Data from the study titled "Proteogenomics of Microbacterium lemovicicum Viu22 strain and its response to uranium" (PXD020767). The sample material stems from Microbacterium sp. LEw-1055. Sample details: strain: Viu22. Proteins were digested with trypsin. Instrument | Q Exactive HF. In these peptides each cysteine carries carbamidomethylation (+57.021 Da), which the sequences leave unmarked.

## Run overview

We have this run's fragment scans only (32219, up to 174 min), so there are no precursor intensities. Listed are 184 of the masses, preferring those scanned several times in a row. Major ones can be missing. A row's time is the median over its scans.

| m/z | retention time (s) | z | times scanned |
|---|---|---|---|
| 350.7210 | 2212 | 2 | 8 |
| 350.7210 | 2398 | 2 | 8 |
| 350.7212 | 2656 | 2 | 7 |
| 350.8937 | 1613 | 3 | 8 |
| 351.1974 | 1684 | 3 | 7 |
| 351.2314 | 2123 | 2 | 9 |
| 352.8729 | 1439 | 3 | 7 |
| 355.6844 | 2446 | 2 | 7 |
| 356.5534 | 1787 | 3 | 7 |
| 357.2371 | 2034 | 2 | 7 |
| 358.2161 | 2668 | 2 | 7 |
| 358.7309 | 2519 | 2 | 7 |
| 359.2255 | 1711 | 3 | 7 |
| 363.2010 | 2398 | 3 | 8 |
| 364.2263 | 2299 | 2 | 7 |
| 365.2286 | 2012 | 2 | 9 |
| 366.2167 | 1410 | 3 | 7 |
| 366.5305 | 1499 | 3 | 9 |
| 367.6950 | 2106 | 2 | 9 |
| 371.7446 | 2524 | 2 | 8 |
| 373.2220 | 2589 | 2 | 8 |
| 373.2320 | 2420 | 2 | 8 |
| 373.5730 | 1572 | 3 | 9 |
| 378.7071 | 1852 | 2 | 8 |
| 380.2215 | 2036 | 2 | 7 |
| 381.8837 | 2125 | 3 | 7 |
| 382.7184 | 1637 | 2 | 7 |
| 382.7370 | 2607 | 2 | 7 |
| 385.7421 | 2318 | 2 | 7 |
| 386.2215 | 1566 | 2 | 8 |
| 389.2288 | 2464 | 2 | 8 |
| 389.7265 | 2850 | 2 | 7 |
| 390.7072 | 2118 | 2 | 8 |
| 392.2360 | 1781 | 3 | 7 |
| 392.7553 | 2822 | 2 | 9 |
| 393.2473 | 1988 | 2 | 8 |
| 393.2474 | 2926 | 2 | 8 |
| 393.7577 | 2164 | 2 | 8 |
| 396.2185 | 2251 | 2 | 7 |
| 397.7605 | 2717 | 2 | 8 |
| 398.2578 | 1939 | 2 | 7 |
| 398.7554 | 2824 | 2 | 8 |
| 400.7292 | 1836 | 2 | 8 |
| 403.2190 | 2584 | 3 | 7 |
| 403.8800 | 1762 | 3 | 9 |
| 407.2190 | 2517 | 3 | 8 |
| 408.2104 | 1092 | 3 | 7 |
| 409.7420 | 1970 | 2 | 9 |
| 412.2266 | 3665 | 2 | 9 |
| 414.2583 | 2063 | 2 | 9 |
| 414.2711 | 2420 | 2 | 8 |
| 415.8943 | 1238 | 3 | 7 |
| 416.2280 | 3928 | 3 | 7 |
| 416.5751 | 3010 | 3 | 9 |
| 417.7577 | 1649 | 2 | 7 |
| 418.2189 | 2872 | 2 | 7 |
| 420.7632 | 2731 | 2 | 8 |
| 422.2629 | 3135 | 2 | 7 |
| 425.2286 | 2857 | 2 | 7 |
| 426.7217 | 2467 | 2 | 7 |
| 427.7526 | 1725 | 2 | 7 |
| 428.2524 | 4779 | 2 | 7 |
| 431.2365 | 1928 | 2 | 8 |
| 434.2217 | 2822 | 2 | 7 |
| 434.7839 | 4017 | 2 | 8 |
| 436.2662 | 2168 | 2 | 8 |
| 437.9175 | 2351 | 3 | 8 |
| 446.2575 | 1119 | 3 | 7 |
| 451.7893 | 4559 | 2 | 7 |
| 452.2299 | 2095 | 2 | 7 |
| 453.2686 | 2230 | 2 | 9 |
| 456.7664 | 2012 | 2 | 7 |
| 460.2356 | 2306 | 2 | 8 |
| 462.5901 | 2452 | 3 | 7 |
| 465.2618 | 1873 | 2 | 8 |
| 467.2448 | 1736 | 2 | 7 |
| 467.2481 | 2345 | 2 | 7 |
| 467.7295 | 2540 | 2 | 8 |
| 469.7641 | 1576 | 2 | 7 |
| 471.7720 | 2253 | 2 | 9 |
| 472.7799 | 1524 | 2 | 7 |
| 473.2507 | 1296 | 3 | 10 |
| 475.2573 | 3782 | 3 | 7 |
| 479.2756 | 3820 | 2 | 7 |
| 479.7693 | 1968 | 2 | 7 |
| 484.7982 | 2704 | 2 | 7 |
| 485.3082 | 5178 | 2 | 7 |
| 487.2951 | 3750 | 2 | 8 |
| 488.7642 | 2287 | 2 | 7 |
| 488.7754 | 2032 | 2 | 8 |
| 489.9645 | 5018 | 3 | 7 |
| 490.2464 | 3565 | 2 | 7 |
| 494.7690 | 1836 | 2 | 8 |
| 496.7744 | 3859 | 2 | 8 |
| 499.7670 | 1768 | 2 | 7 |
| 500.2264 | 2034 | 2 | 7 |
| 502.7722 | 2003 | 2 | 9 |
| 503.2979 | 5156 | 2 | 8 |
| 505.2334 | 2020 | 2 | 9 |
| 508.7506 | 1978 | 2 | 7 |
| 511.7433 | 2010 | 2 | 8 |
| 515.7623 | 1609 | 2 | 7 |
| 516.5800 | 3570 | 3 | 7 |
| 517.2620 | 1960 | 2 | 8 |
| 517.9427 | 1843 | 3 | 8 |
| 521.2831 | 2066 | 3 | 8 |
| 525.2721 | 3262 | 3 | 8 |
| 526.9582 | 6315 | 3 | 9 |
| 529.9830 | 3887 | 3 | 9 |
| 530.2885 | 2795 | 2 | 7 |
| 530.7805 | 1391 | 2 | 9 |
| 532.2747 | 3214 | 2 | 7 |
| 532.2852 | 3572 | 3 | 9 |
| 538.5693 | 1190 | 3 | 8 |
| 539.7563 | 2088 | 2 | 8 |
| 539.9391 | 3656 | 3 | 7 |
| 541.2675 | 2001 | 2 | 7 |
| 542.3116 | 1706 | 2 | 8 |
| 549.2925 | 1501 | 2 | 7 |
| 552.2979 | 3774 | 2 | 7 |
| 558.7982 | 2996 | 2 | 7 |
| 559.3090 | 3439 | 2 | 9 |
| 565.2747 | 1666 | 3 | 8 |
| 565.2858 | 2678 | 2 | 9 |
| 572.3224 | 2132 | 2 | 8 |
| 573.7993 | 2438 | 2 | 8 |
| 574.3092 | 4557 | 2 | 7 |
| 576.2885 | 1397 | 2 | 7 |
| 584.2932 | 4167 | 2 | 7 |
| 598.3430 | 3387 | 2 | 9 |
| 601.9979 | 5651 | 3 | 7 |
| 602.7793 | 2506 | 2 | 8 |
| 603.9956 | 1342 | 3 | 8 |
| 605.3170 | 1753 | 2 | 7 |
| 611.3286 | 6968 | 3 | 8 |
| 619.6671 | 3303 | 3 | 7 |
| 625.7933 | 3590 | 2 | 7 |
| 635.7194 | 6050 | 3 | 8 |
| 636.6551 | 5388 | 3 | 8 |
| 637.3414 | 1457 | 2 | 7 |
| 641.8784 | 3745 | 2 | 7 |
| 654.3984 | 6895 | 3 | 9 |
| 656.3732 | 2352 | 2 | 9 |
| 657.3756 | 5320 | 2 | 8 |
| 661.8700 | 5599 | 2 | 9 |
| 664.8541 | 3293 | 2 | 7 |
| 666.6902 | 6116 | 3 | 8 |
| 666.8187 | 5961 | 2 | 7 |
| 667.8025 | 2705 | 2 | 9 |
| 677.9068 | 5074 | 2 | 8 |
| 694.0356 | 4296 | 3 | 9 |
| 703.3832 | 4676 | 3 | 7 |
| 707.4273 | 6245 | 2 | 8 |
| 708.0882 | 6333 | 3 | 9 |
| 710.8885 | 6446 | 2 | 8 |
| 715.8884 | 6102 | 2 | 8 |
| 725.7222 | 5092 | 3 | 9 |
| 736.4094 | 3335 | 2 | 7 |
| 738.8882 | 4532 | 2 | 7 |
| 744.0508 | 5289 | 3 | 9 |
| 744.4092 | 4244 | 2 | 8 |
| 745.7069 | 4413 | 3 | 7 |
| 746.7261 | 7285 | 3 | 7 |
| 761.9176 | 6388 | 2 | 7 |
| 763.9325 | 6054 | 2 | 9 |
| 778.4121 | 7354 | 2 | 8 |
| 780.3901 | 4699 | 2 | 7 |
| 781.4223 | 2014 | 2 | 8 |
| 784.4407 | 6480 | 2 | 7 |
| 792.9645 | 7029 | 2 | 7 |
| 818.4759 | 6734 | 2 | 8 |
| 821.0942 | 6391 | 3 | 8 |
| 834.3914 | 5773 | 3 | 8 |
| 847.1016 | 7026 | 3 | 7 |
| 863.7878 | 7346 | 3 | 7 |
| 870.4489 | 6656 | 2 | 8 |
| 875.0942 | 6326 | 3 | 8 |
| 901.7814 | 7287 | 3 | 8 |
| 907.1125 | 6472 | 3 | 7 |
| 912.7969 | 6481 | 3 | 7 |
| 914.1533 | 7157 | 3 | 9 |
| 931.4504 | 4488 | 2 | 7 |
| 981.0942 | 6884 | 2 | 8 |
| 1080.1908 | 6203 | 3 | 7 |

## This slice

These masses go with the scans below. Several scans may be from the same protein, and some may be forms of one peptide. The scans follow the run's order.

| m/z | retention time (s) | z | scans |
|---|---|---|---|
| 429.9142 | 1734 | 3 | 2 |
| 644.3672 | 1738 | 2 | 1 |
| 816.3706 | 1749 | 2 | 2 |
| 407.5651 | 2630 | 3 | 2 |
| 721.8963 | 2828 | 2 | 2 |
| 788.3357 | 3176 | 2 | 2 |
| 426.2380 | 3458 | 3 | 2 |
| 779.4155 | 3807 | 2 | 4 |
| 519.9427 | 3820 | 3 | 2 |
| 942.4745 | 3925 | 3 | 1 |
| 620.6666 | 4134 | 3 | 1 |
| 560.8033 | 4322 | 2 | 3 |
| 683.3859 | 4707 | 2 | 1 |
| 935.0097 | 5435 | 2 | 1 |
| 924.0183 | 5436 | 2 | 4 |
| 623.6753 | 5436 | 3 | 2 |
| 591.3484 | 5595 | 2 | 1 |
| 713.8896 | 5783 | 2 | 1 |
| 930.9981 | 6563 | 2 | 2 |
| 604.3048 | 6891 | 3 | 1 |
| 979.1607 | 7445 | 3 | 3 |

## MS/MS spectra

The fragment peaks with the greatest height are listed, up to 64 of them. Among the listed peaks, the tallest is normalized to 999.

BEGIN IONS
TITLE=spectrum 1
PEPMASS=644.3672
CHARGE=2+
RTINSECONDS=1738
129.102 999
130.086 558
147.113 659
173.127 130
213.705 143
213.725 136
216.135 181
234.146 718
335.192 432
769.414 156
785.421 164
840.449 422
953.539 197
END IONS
Ranked matches:
- VTTRPDVALTSK - 90%
Ion assignments:
m/z 129.102: y1-H2O
m/z 130.086: y1-NH3
m/z 147.113: y1
m/z 173.127: a2
m/z 216.135: y2-H2O
m/z 234.146: y2
m/z 335.192: y3
m/z 769.414: b7
m/z 840.449: b8
m/z 953.539: b9

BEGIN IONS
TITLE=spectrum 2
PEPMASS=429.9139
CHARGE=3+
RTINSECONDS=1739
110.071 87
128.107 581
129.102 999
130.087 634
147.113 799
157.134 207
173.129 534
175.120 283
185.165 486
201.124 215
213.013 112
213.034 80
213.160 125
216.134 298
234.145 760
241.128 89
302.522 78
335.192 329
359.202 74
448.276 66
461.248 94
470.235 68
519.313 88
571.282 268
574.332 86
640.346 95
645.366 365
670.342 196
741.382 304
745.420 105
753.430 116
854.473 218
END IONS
The same neutral mass as scan 1, in a different charge state and at about the same time. Recurring here: that scan's y1, y2 and y3.
Ranked matches:
- VTTRPDVALTSK - 99%
Ion assignments:
m/z 129.102: y1-H2O
m/z 130.087: y1-NH3
m/z 147.113: y1
m/z 173.129: a2
m/z 201.124: b2
m/z 216.134: y2-H2O
m/z 234.145: y2
m/z 335.192: y3
m/z 359.202: TTR internal
m/z 448.276: y4
m/z 470.235: TRPD internal
m/z 519.313: y5

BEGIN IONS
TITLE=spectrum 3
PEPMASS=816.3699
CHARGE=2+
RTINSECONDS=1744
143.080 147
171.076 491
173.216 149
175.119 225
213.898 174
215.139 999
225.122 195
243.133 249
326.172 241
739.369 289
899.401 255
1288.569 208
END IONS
Ranked matches:
- ELTSTSNCTTYQAR - 90%
Ion assignments:
m/z 175.119: y1
m/z 215.139: a2
m/z 225.122: b2-H2O
m/z 243.133: b2
m/z 326.172: b3-H2O
m/z 739.369: y6
m/z 899.401: y7

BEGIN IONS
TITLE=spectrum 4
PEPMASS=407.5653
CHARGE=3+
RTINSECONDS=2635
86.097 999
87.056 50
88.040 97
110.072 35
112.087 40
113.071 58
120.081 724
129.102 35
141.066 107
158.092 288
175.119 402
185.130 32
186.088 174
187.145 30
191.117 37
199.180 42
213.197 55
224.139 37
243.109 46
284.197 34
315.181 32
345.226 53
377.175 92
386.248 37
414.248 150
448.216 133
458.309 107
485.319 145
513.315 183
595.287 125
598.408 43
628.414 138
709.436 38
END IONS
Ranked matches:
- RSAVVIFASDR - 90%
Ion assignments:
m/z 86.097: L/I immonium
m/z 88.040: D immonium
m/z 112.087: R-NH3 immonium
m/z 120.081: F immonium
m/z 158.092: b3^2+
m/z 175.119: y1
m/z 315.181: b3
m/z 377.175: y3
m/z 414.248: b4
m/z 448.216: y4
m/z 485.319: a5
m/z 513.315: b5
m/z 595.287: y5

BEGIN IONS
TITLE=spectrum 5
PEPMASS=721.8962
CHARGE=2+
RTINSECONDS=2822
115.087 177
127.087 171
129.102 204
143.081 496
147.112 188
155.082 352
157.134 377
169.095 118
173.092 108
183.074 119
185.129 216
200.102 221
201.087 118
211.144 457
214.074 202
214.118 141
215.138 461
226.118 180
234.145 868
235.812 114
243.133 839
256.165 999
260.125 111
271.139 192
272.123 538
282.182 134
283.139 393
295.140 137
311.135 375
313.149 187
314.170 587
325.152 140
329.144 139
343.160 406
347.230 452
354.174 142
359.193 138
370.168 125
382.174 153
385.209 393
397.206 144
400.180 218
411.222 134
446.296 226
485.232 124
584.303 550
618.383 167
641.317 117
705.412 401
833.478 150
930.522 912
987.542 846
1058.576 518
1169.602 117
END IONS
Ranked matches:
- AAIEAGPGASTAVISK - 99%
Ion assignments:
m/z 115.087: a2
m/z 127.087: GP-CO internal
m/z 129.102: y1-H2O
m/z 143.081: b2
m/z 147.112: y1
m/z 155.082: GP internal
m/z 157.134: AI-CO internal
m/z 173.092: TA internal
m/z 183.074: EA-H2O internal
m/z 185.129: AI internal
m/z 201.087: EA internal
m/z 215.138: IE-CO internal
m/z 226.118: AGP internal
m/z 234.145: y2
m/z 243.133: IE internal
m/z 256.165: b3
m/z 260.125: AST internal
m/z 283.139: AGPG internal
m/z 313.149: PGAS internal
m/z 314.170: AIE internal
m/z 347.230: y3
m/z 359.193: STAV internal
m/z 385.209: b4
m/z 446.296: y4
m/z 485.232: PGASTA internal
m/z 618.383: y6
m/z 705.412: y7
m/z 833.478: y9
m/z 930.522: y10
m/z 987.542: y11
m/z 1058.576: y12
m/z 1169.602: y13-H2O

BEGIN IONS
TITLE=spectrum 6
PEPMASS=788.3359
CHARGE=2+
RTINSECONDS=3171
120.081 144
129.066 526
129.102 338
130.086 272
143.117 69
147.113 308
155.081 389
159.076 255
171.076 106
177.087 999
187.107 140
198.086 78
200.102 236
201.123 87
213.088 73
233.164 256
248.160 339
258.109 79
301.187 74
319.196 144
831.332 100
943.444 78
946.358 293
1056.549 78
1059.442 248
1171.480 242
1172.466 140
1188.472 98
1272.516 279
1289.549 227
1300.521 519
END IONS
Ranked matches: unidentified

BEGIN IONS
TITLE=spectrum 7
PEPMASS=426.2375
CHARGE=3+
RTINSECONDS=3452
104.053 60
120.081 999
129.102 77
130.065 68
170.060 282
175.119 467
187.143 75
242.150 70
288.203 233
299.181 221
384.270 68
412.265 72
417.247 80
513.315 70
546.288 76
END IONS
Ranked matches:
- RAAITAFEELR - 99%
Ion assignments:
m/z 120.081: F immonium
m/z 175.119: y1
m/z 288.203: y2
m/z 299.181: b3
m/z 384.270: a4
m/z 412.265: b4
m/z 417.247: y3
m/z 513.315: b5
m/z 546.288: y4

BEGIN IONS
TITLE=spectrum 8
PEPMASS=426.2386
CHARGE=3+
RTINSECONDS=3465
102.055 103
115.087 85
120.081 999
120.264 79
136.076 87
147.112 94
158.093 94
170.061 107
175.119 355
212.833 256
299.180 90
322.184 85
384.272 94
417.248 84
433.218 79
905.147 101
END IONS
Same precursor as scan 7 and at about the same time. Shared peaks include that scan's b3, y1 and y3.
Ranked matches:
- RAAITAFEELR - 90%
Ion assignments:
m/z 102.055: E immonium
m/z 120.081: F immonium
m/z 158.093: y1-NH3
m/z 175.119: y1
m/z 299.180: b3
m/z 417.248: y3
m/z 433.218: y7^2+

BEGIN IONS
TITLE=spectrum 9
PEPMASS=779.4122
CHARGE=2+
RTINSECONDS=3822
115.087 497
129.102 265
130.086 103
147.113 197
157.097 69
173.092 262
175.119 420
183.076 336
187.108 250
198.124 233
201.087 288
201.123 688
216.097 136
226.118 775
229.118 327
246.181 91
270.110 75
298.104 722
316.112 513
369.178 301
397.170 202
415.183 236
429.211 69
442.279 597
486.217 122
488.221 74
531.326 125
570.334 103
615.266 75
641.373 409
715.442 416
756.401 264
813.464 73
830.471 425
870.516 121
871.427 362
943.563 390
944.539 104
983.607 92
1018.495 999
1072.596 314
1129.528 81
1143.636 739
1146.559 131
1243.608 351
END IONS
Ranked matches:
- EADVAEIDALREVK - 99%
Ion assignments:
m/z 129.102: y1-H2O
m/z 130.086: y1-NH3
m/z 147.113: y1
m/z 173.092: a2
m/z 183.076: b2-H2O
m/z 201.087: b2
m/z 246.181: y2
m/z 298.104: b3-H2O
m/z 316.112: b3
m/z 397.170: b4-H2O
m/z 415.183: b4
m/z 486.217: b5
m/z 531.326: y4
m/z 615.266: b6
m/z 715.442: y6
m/z 830.471: y7
m/z 943.563: y8
m/z 1072.596: y9
m/z 1143.636: y10
Likely interfering peptide: DLSPQFDDAQPAVR, charge 2, m/z 779.88; its peaks: y1 175.119, b2 229.118, y4 442.279, y5 570.334, y6 641.373, y7 756.401, y8 871.427, y9 1018.495, y10 1146.559, y11 1243.608

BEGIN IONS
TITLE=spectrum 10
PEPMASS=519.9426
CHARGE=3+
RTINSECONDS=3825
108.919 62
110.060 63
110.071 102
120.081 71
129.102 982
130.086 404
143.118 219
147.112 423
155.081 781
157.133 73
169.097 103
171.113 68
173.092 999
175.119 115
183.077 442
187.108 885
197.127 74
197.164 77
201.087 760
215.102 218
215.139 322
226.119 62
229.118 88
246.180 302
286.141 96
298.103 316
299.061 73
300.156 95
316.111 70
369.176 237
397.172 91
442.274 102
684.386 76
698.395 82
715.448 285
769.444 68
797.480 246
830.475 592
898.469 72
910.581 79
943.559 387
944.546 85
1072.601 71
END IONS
The same neutral mass as scan 9, in a different charge state and at about the same time. Recurring here: scan 9's b2, b3, y1, y2, y6, y7, y8 and y9.
Ranked matches:
- EADVAEIDALREVK - 99%
Ion assignments:
m/z 129.102: y1-H2O
m/z 130.086: y1-NH3
m/z 143.118: VA-CO internal
m/z 147.112: y1
m/z 171.113: VA internal
m/z 173.092: a2
m/z 183.077: b2-H2O
m/z 187.108: DV-CO internal
m/z 201.087: b2
m/z 215.102: DV internal
m/z 229.118: ID internal
m/z 246.180: y2
m/z 286.141: ADV internal
m/z 298.103: b3-H2O
m/z 300.156: VAE internal
m/z 316.111: b3
m/z 397.172: b4-H2O
m/z 715.448: y6
m/z 830.475: y7
m/z 943.559: y8
m/z 1072.601: y9

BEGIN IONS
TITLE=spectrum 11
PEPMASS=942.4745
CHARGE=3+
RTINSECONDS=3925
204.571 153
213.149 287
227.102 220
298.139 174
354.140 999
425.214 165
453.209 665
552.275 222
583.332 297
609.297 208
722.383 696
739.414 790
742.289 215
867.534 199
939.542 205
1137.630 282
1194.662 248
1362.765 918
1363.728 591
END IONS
Ranked matches:
- TDHVVGLPEAGGGSGEPAGPTSLGVHASLR - 90%
Ion assignments:
m/z 227.102: PE internal
m/z 298.139: PEA internal
m/z 354.140: b3
m/z 425.214: a4
m/z 453.209: b4
m/z 552.275: b5
m/z 583.332: y5
m/z 609.297: b6
m/z 722.383: b7
m/z 739.414: y7
m/z 939.542: y9
m/z 1137.630: y11
m/z 1194.662: y12
m/z 1362.765: y14

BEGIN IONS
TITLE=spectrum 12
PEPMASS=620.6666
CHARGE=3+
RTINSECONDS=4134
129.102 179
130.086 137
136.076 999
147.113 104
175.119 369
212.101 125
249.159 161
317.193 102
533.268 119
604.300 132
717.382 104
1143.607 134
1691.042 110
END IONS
Ranked matches:
- TRALEGTTAIELATDAAR - 90%
Ion assignments:
m/z 175.119: y1
m/z 317.193: y3
m/z 533.268: y5
m/z 604.300: y6
m/z 717.382: y7
m/z 1143.607: b11

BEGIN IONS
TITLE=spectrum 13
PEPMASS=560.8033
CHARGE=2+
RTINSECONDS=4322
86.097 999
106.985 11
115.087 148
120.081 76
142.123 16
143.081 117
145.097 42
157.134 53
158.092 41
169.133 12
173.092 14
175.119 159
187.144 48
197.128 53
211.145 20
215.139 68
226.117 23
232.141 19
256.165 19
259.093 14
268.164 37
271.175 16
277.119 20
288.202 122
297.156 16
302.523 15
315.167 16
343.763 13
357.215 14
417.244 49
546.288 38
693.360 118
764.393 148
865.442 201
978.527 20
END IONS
Against scan 7, the neutral mass is about 156.10 Da lighter. Shared peaks include scan 7's y1, y2, y3 and y4. Shifted by that mass: that scan's b3 to 143.081 (b2 here), b4 to 256.165 (b3 here), b5 to 357.215 (b4 here).
Ranked matches:
- AAITAFEELR - 99%
Ion assignments:
m/z 86.097: L/I immonium
m/z 115.087: a2
m/z 120.081: F immonium
m/z 143.081: b2
m/z 145.097: TA-CO internal
m/z 158.092: y1-NH3
m/z 173.092: TA internal
m/z 175.119: y1
m/z 187.144: IT-CO internal
m/z 197.128: IT-H2O internal
m/z 215.139: IT internal
m/z 256.165: b3
m/z 259.093: EE internal
m/z 271.175: y2-NH3
m/z 277.119: FE internal
m/z 288.202: y2
m/z 357.215: b4
m/z 417.244: y3
m/z 546.288: y4
m/z 693.360: y5
m/z 764.393: y6
m/z 865.442: y7
m/z 978.527: y8

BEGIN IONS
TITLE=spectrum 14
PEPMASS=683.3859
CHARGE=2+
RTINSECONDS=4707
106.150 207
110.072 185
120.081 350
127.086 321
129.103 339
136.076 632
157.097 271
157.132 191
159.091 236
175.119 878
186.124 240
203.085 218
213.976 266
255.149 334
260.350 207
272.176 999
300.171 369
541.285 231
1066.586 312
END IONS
Ranked matches:
- WIVALLETHQR - 90%
Ion assignments:
m/z 110.072: H immonium
m/z 159.091: W immonium
m/z 175.119: y1
m/z 272.176: a2
m/z 300.171: b2
m/z 541.285: y4
m/z 1066.586: y9

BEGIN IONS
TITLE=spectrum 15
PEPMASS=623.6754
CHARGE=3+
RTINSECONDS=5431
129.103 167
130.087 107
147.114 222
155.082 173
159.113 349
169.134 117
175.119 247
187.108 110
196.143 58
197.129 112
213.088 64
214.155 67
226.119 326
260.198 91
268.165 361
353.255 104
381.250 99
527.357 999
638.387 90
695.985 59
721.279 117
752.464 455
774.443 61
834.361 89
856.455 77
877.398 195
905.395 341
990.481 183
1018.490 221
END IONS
Ranked matches:
- VSGGDAPDIAIVPQPGLLK + a sodium ion in place of a proton (+21.982 Da) (site open) - 90%
Ion assignments:
m/z 129.103: y1-H2O
m/z 130.087: y1-NH3
m/z 147.114: y1
m/z 155.082: PG internal
m/z 159.113: a2
m/z 169.134: VP-CO internal
m/z 187.108: b2
m/z 197.129: VP internal
m/z 213.088: PD internal
m/z 226.119: b3-H2O
m/z 260.198: y2
m/z 268.165: PGL internal
m/z 381.250: AIVP internal
m/z 527.357: y5
m/z 638.387: y6-NH3
m/z 721.279: b8
m/z 752.464: y7
m/z 834.361: b9
m/z 905.395: b10
m/z 1018.490: b11

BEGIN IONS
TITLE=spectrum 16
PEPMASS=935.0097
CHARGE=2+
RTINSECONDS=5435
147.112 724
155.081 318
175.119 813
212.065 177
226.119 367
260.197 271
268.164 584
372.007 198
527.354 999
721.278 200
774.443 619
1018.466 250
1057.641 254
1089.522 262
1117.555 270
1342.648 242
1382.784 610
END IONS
Ranked matches:
- VSGGDAPDIAIVPQPGLLK with a sodium ion in place of a proton (+21.982 Da); the site is not settled - 40%
Ion assignments:
m/z 147.112: y1
m/z 155.081: PG internal
m/z 226.119: b3-H2O
m/z 260.197: y2
m/z 268.164: PGL internal
m/z 527.354: y5
m/z 721.278: b8
m/z 1018.466: b11
m/z 1117.555: b12
m/z 1342.648: b14
m/z 1382.784: y13

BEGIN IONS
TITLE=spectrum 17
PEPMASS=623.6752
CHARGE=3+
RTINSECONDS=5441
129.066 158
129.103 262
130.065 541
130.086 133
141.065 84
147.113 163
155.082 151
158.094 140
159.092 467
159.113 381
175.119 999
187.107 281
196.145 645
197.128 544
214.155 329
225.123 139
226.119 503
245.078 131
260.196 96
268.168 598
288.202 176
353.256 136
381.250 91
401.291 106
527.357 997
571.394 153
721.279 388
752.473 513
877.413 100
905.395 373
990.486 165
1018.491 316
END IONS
Ranked matches:
- VSGGDAPDIAIVPQPGLLK and a sodium ion in place of a proton (+21.982 Da), position not fixed by the fragments - 40%
Ion assignments:
m/z 129.103: y1-H2O
m/z 130.086: y1-NH3
m/z 147.113: y1
m/z 155.082: PG internal
m/z 159.113: a2
m/z 187.107: b2
m/z 197.128: VP internal
m/z 226.119: b3-H2O
m/z 260.196: y2
m/z 268.168: PGL internal
m/z 381.250: AIVP internal
m/z 527.357: y5
m/z 721.279: b8
m/z 752.473: y7
m/z 905.395: b10
m/z 990.486: a11
m/z 1018.491: b11

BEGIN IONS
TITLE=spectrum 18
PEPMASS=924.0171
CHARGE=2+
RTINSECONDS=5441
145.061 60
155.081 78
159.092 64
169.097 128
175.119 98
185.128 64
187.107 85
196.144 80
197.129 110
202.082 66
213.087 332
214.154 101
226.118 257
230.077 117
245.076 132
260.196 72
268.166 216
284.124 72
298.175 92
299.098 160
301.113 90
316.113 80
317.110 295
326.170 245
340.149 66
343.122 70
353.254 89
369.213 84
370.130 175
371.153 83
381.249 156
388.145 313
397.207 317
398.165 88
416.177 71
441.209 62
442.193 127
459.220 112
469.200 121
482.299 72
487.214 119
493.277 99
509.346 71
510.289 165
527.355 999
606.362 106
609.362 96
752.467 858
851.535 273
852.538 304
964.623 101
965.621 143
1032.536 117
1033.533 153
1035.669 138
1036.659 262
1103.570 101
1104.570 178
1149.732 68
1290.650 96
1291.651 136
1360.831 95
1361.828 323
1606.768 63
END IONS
Relative to scan 15, this peptide measures about 21.98 Da lighter. Recurring here: scan 15's b2, y2, y5 and y7.
Ranked matches:
- VSGGDAPDIAIVPQPGLLK - 99%
Ion assignments:
m/z 169.097: b2-H2O
m/z 187.107: b2
m/z 202.082: SGG internal
m/z 226.118: b3-H2O
m/z 230.077: GGD internal
m/z 260.196: y2
m/z 268.166: PGL internal
m/z 284.124: DAP internal
m/z 301.113: GGDA internal
m/z 317.110: SGGD internal
m/z 326.170: PDI internal
m/z 381.249: AIVP internal
m/z 397.207: APDI internal
m/z 398.165: b5-H2O
m/z 416.177: b5
m/z 459.220: a6
m/z 469.200: b6-H2O
m/z 487.214: b6
m/z 493.277: PQPGL internal
m/z 510.289: PDIAI internal
m/z 527.355: y5
m/z 606.362: PQPGLL internal
m/z 609.362: PDIAIV internal
m/z 752.467: y7
m/z 851.535: y8
m/z 964.623: y9
m/z 1035.669: y10
m/z 1360.831: y13

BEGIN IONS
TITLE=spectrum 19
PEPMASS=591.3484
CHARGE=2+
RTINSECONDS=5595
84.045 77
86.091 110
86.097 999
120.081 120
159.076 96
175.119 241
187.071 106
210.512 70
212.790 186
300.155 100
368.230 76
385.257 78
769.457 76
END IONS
Ranked matches:
- DAILEAALPLR - 99%
Ion assignments:
m/z 84.045: E-H2O immonium
m/z 86.097: L/I immonium
m/z 159.076: a2
m/z 175.119: y1
m/z 187.071: b2
m/z 300.155: b3
m/z 368.230: y3-NH3
m/z 385.257: y3
m/z 769.457: y7

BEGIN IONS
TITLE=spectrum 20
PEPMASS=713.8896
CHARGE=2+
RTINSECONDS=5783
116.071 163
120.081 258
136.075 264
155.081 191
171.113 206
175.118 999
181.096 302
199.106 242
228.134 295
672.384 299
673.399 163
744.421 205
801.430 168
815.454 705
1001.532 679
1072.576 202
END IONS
Ranked matches:
- VGPTAWALVIEDR - 85%
Ion assignments:
m/z 155.081: GP internal
m/z 171.113: PT-CO internal
m/z 175.118: y1
m/z 181.096: PT-H2O internal
m/z 199.106: PT internal
m/z 744.421: y6
m/z 815.454: y7
m/z 1001.532: y8
m/z 1072.576: y9

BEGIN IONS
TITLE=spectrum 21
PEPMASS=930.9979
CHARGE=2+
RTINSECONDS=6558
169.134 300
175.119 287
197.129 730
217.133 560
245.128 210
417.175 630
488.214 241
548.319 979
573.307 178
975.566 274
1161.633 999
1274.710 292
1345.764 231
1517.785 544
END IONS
Ranked matches:
- VPFGDALGELNTVPLYR - 99%
Ion assignments:
m/z 169.134: a2
m/z 175.119: y1
m/z 197.129: b2
m/z 217.133: PF-CO internal
m/z 245.128: PF internal
m/z 417.175: PFGD internal
m/z 488.214: PFGDA internal
m/z 548.319: y4
m/z 975.566: y8
m/z 1161.633: y10
m/z 1274.710: y11
m/z 1345.764: y12
m/z 1517.785: y14

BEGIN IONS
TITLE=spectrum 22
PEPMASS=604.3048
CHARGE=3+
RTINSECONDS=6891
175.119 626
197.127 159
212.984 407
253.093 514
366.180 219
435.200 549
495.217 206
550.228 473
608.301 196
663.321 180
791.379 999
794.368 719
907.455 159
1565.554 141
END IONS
Ranked matches:
- DHLELGELLGAIDMER - 75%
- DHLEIGELLGAIDMER - 20%
The I/L forms fit the peaks equally well.
Ion assignments (first sequence):
m/z 175.119: y1
m/z 253.093: b2
m/z 366.180: b3
m/z 435.200: y3
m/z 495.217: b4
m/z 550.228: y4
m/z 608.301: b5
m/z 663.321: y5
m/z 791.379: y7
m/z 794.368: b7
m/z 907.455: b8

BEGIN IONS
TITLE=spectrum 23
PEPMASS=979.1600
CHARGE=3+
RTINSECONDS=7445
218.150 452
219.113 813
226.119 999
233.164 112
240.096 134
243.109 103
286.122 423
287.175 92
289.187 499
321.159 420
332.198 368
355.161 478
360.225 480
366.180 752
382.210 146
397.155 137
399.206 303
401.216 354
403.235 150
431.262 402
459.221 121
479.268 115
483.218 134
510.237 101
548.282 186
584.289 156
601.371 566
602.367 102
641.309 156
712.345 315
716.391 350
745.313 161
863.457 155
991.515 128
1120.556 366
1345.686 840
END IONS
Ranked matches:
- FAFLASLEPGMLGQGAPQEQFDGIAAAAK - 90%
Ion assignments:
m/z 218.150: y2
m/z 219.113: b2
m/z 226.119: PQ internal
m/z 243.109: GQG internal
m/z 286.122: PGM internal
m/z 289.187: y3
m/z 332.198: AFL internal
m/z 355.161: PQE internal
m/z 360.225: y4
m/z 366.180: b3
m/z 399.206: PGML internal
m/z 403.235: AFLA internal
m/z 431.262: y5
m/z 479.268: b4
m/z 483.218: PQEQ internal
m/z 584.289: PGMLGQ internal
m/z 601.371: y7
m/z 716.391: y8
m/z 745.313: PQEQFD internal
m/z 863.457: y9
m/z 991.515: y10
m/z 1120.556: y11
m/z 1345.686: y13

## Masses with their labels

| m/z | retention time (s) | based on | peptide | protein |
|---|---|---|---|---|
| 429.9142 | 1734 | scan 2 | VTTRPDVALTSK | - |
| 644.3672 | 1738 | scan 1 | VTTRPDVALTSK | - |
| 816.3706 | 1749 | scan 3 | ELTSTSNCTTYQAR | serS |
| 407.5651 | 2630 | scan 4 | RSAVVIFASDR | - |
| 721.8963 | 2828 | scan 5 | AAIEAGPGASTAVISK | - |
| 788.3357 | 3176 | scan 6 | unknown | - |
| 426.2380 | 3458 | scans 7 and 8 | RAAITAFEELR | serS |
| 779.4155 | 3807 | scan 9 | EADVAEIDALREVK | - |
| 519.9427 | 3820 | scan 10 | EADVAEIDALREVK | - |
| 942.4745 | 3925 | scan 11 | TDHVVGLPEAGGGSGEPAGPTSLGVHASLR | - |
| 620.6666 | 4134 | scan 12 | TRALEGTTAIELATDAAR | - |
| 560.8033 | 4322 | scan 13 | AAITAFEELR | serS |
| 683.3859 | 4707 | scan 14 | WIVALLETHQR | serS |
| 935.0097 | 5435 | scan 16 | VSGGDAPDIAIVPQPGLLK plus a sodium ion in place of a proton (+21.982 Da), site not determined (only a guess) | Sugar ABC transporter substrate-binding protein (A0A2T7WZ50), if the peptide is right |
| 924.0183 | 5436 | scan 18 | VSGGDAPDIAIVPQPGLLK | Sugar ABC transporter substrate-binding protein (A0A2T7WZ50) |
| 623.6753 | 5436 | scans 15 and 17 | VSGGDAPDIAIVPQPGLLK plus a sodium ion in place of a proton (+21.982 Da), site not determined | Sugar ABC transporter substrate-binding protein (A0A2T7WZ50) |
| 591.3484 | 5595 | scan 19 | DAILEAALPLR | - |
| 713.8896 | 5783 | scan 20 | VGPTAWALVIEDR | - |
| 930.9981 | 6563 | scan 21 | VPFGDALGELNTVPLYR | - |
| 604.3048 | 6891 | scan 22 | DHLELGELLGAIDMER (I or L uncertain) | serS |
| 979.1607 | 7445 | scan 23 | FAFLASLEPGMLGQGAPQEQFDGIAAAAK | - |

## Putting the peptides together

- Scans 3, 7, 8, 13, 14 and 22: 5 peptides of Serine--tRNA ligase (serS, A0A2T7WSW0, Microbacterium testaceum). These scans cover residues 39-49, 136-151, 345-358 and 387-397 of its 422 residues.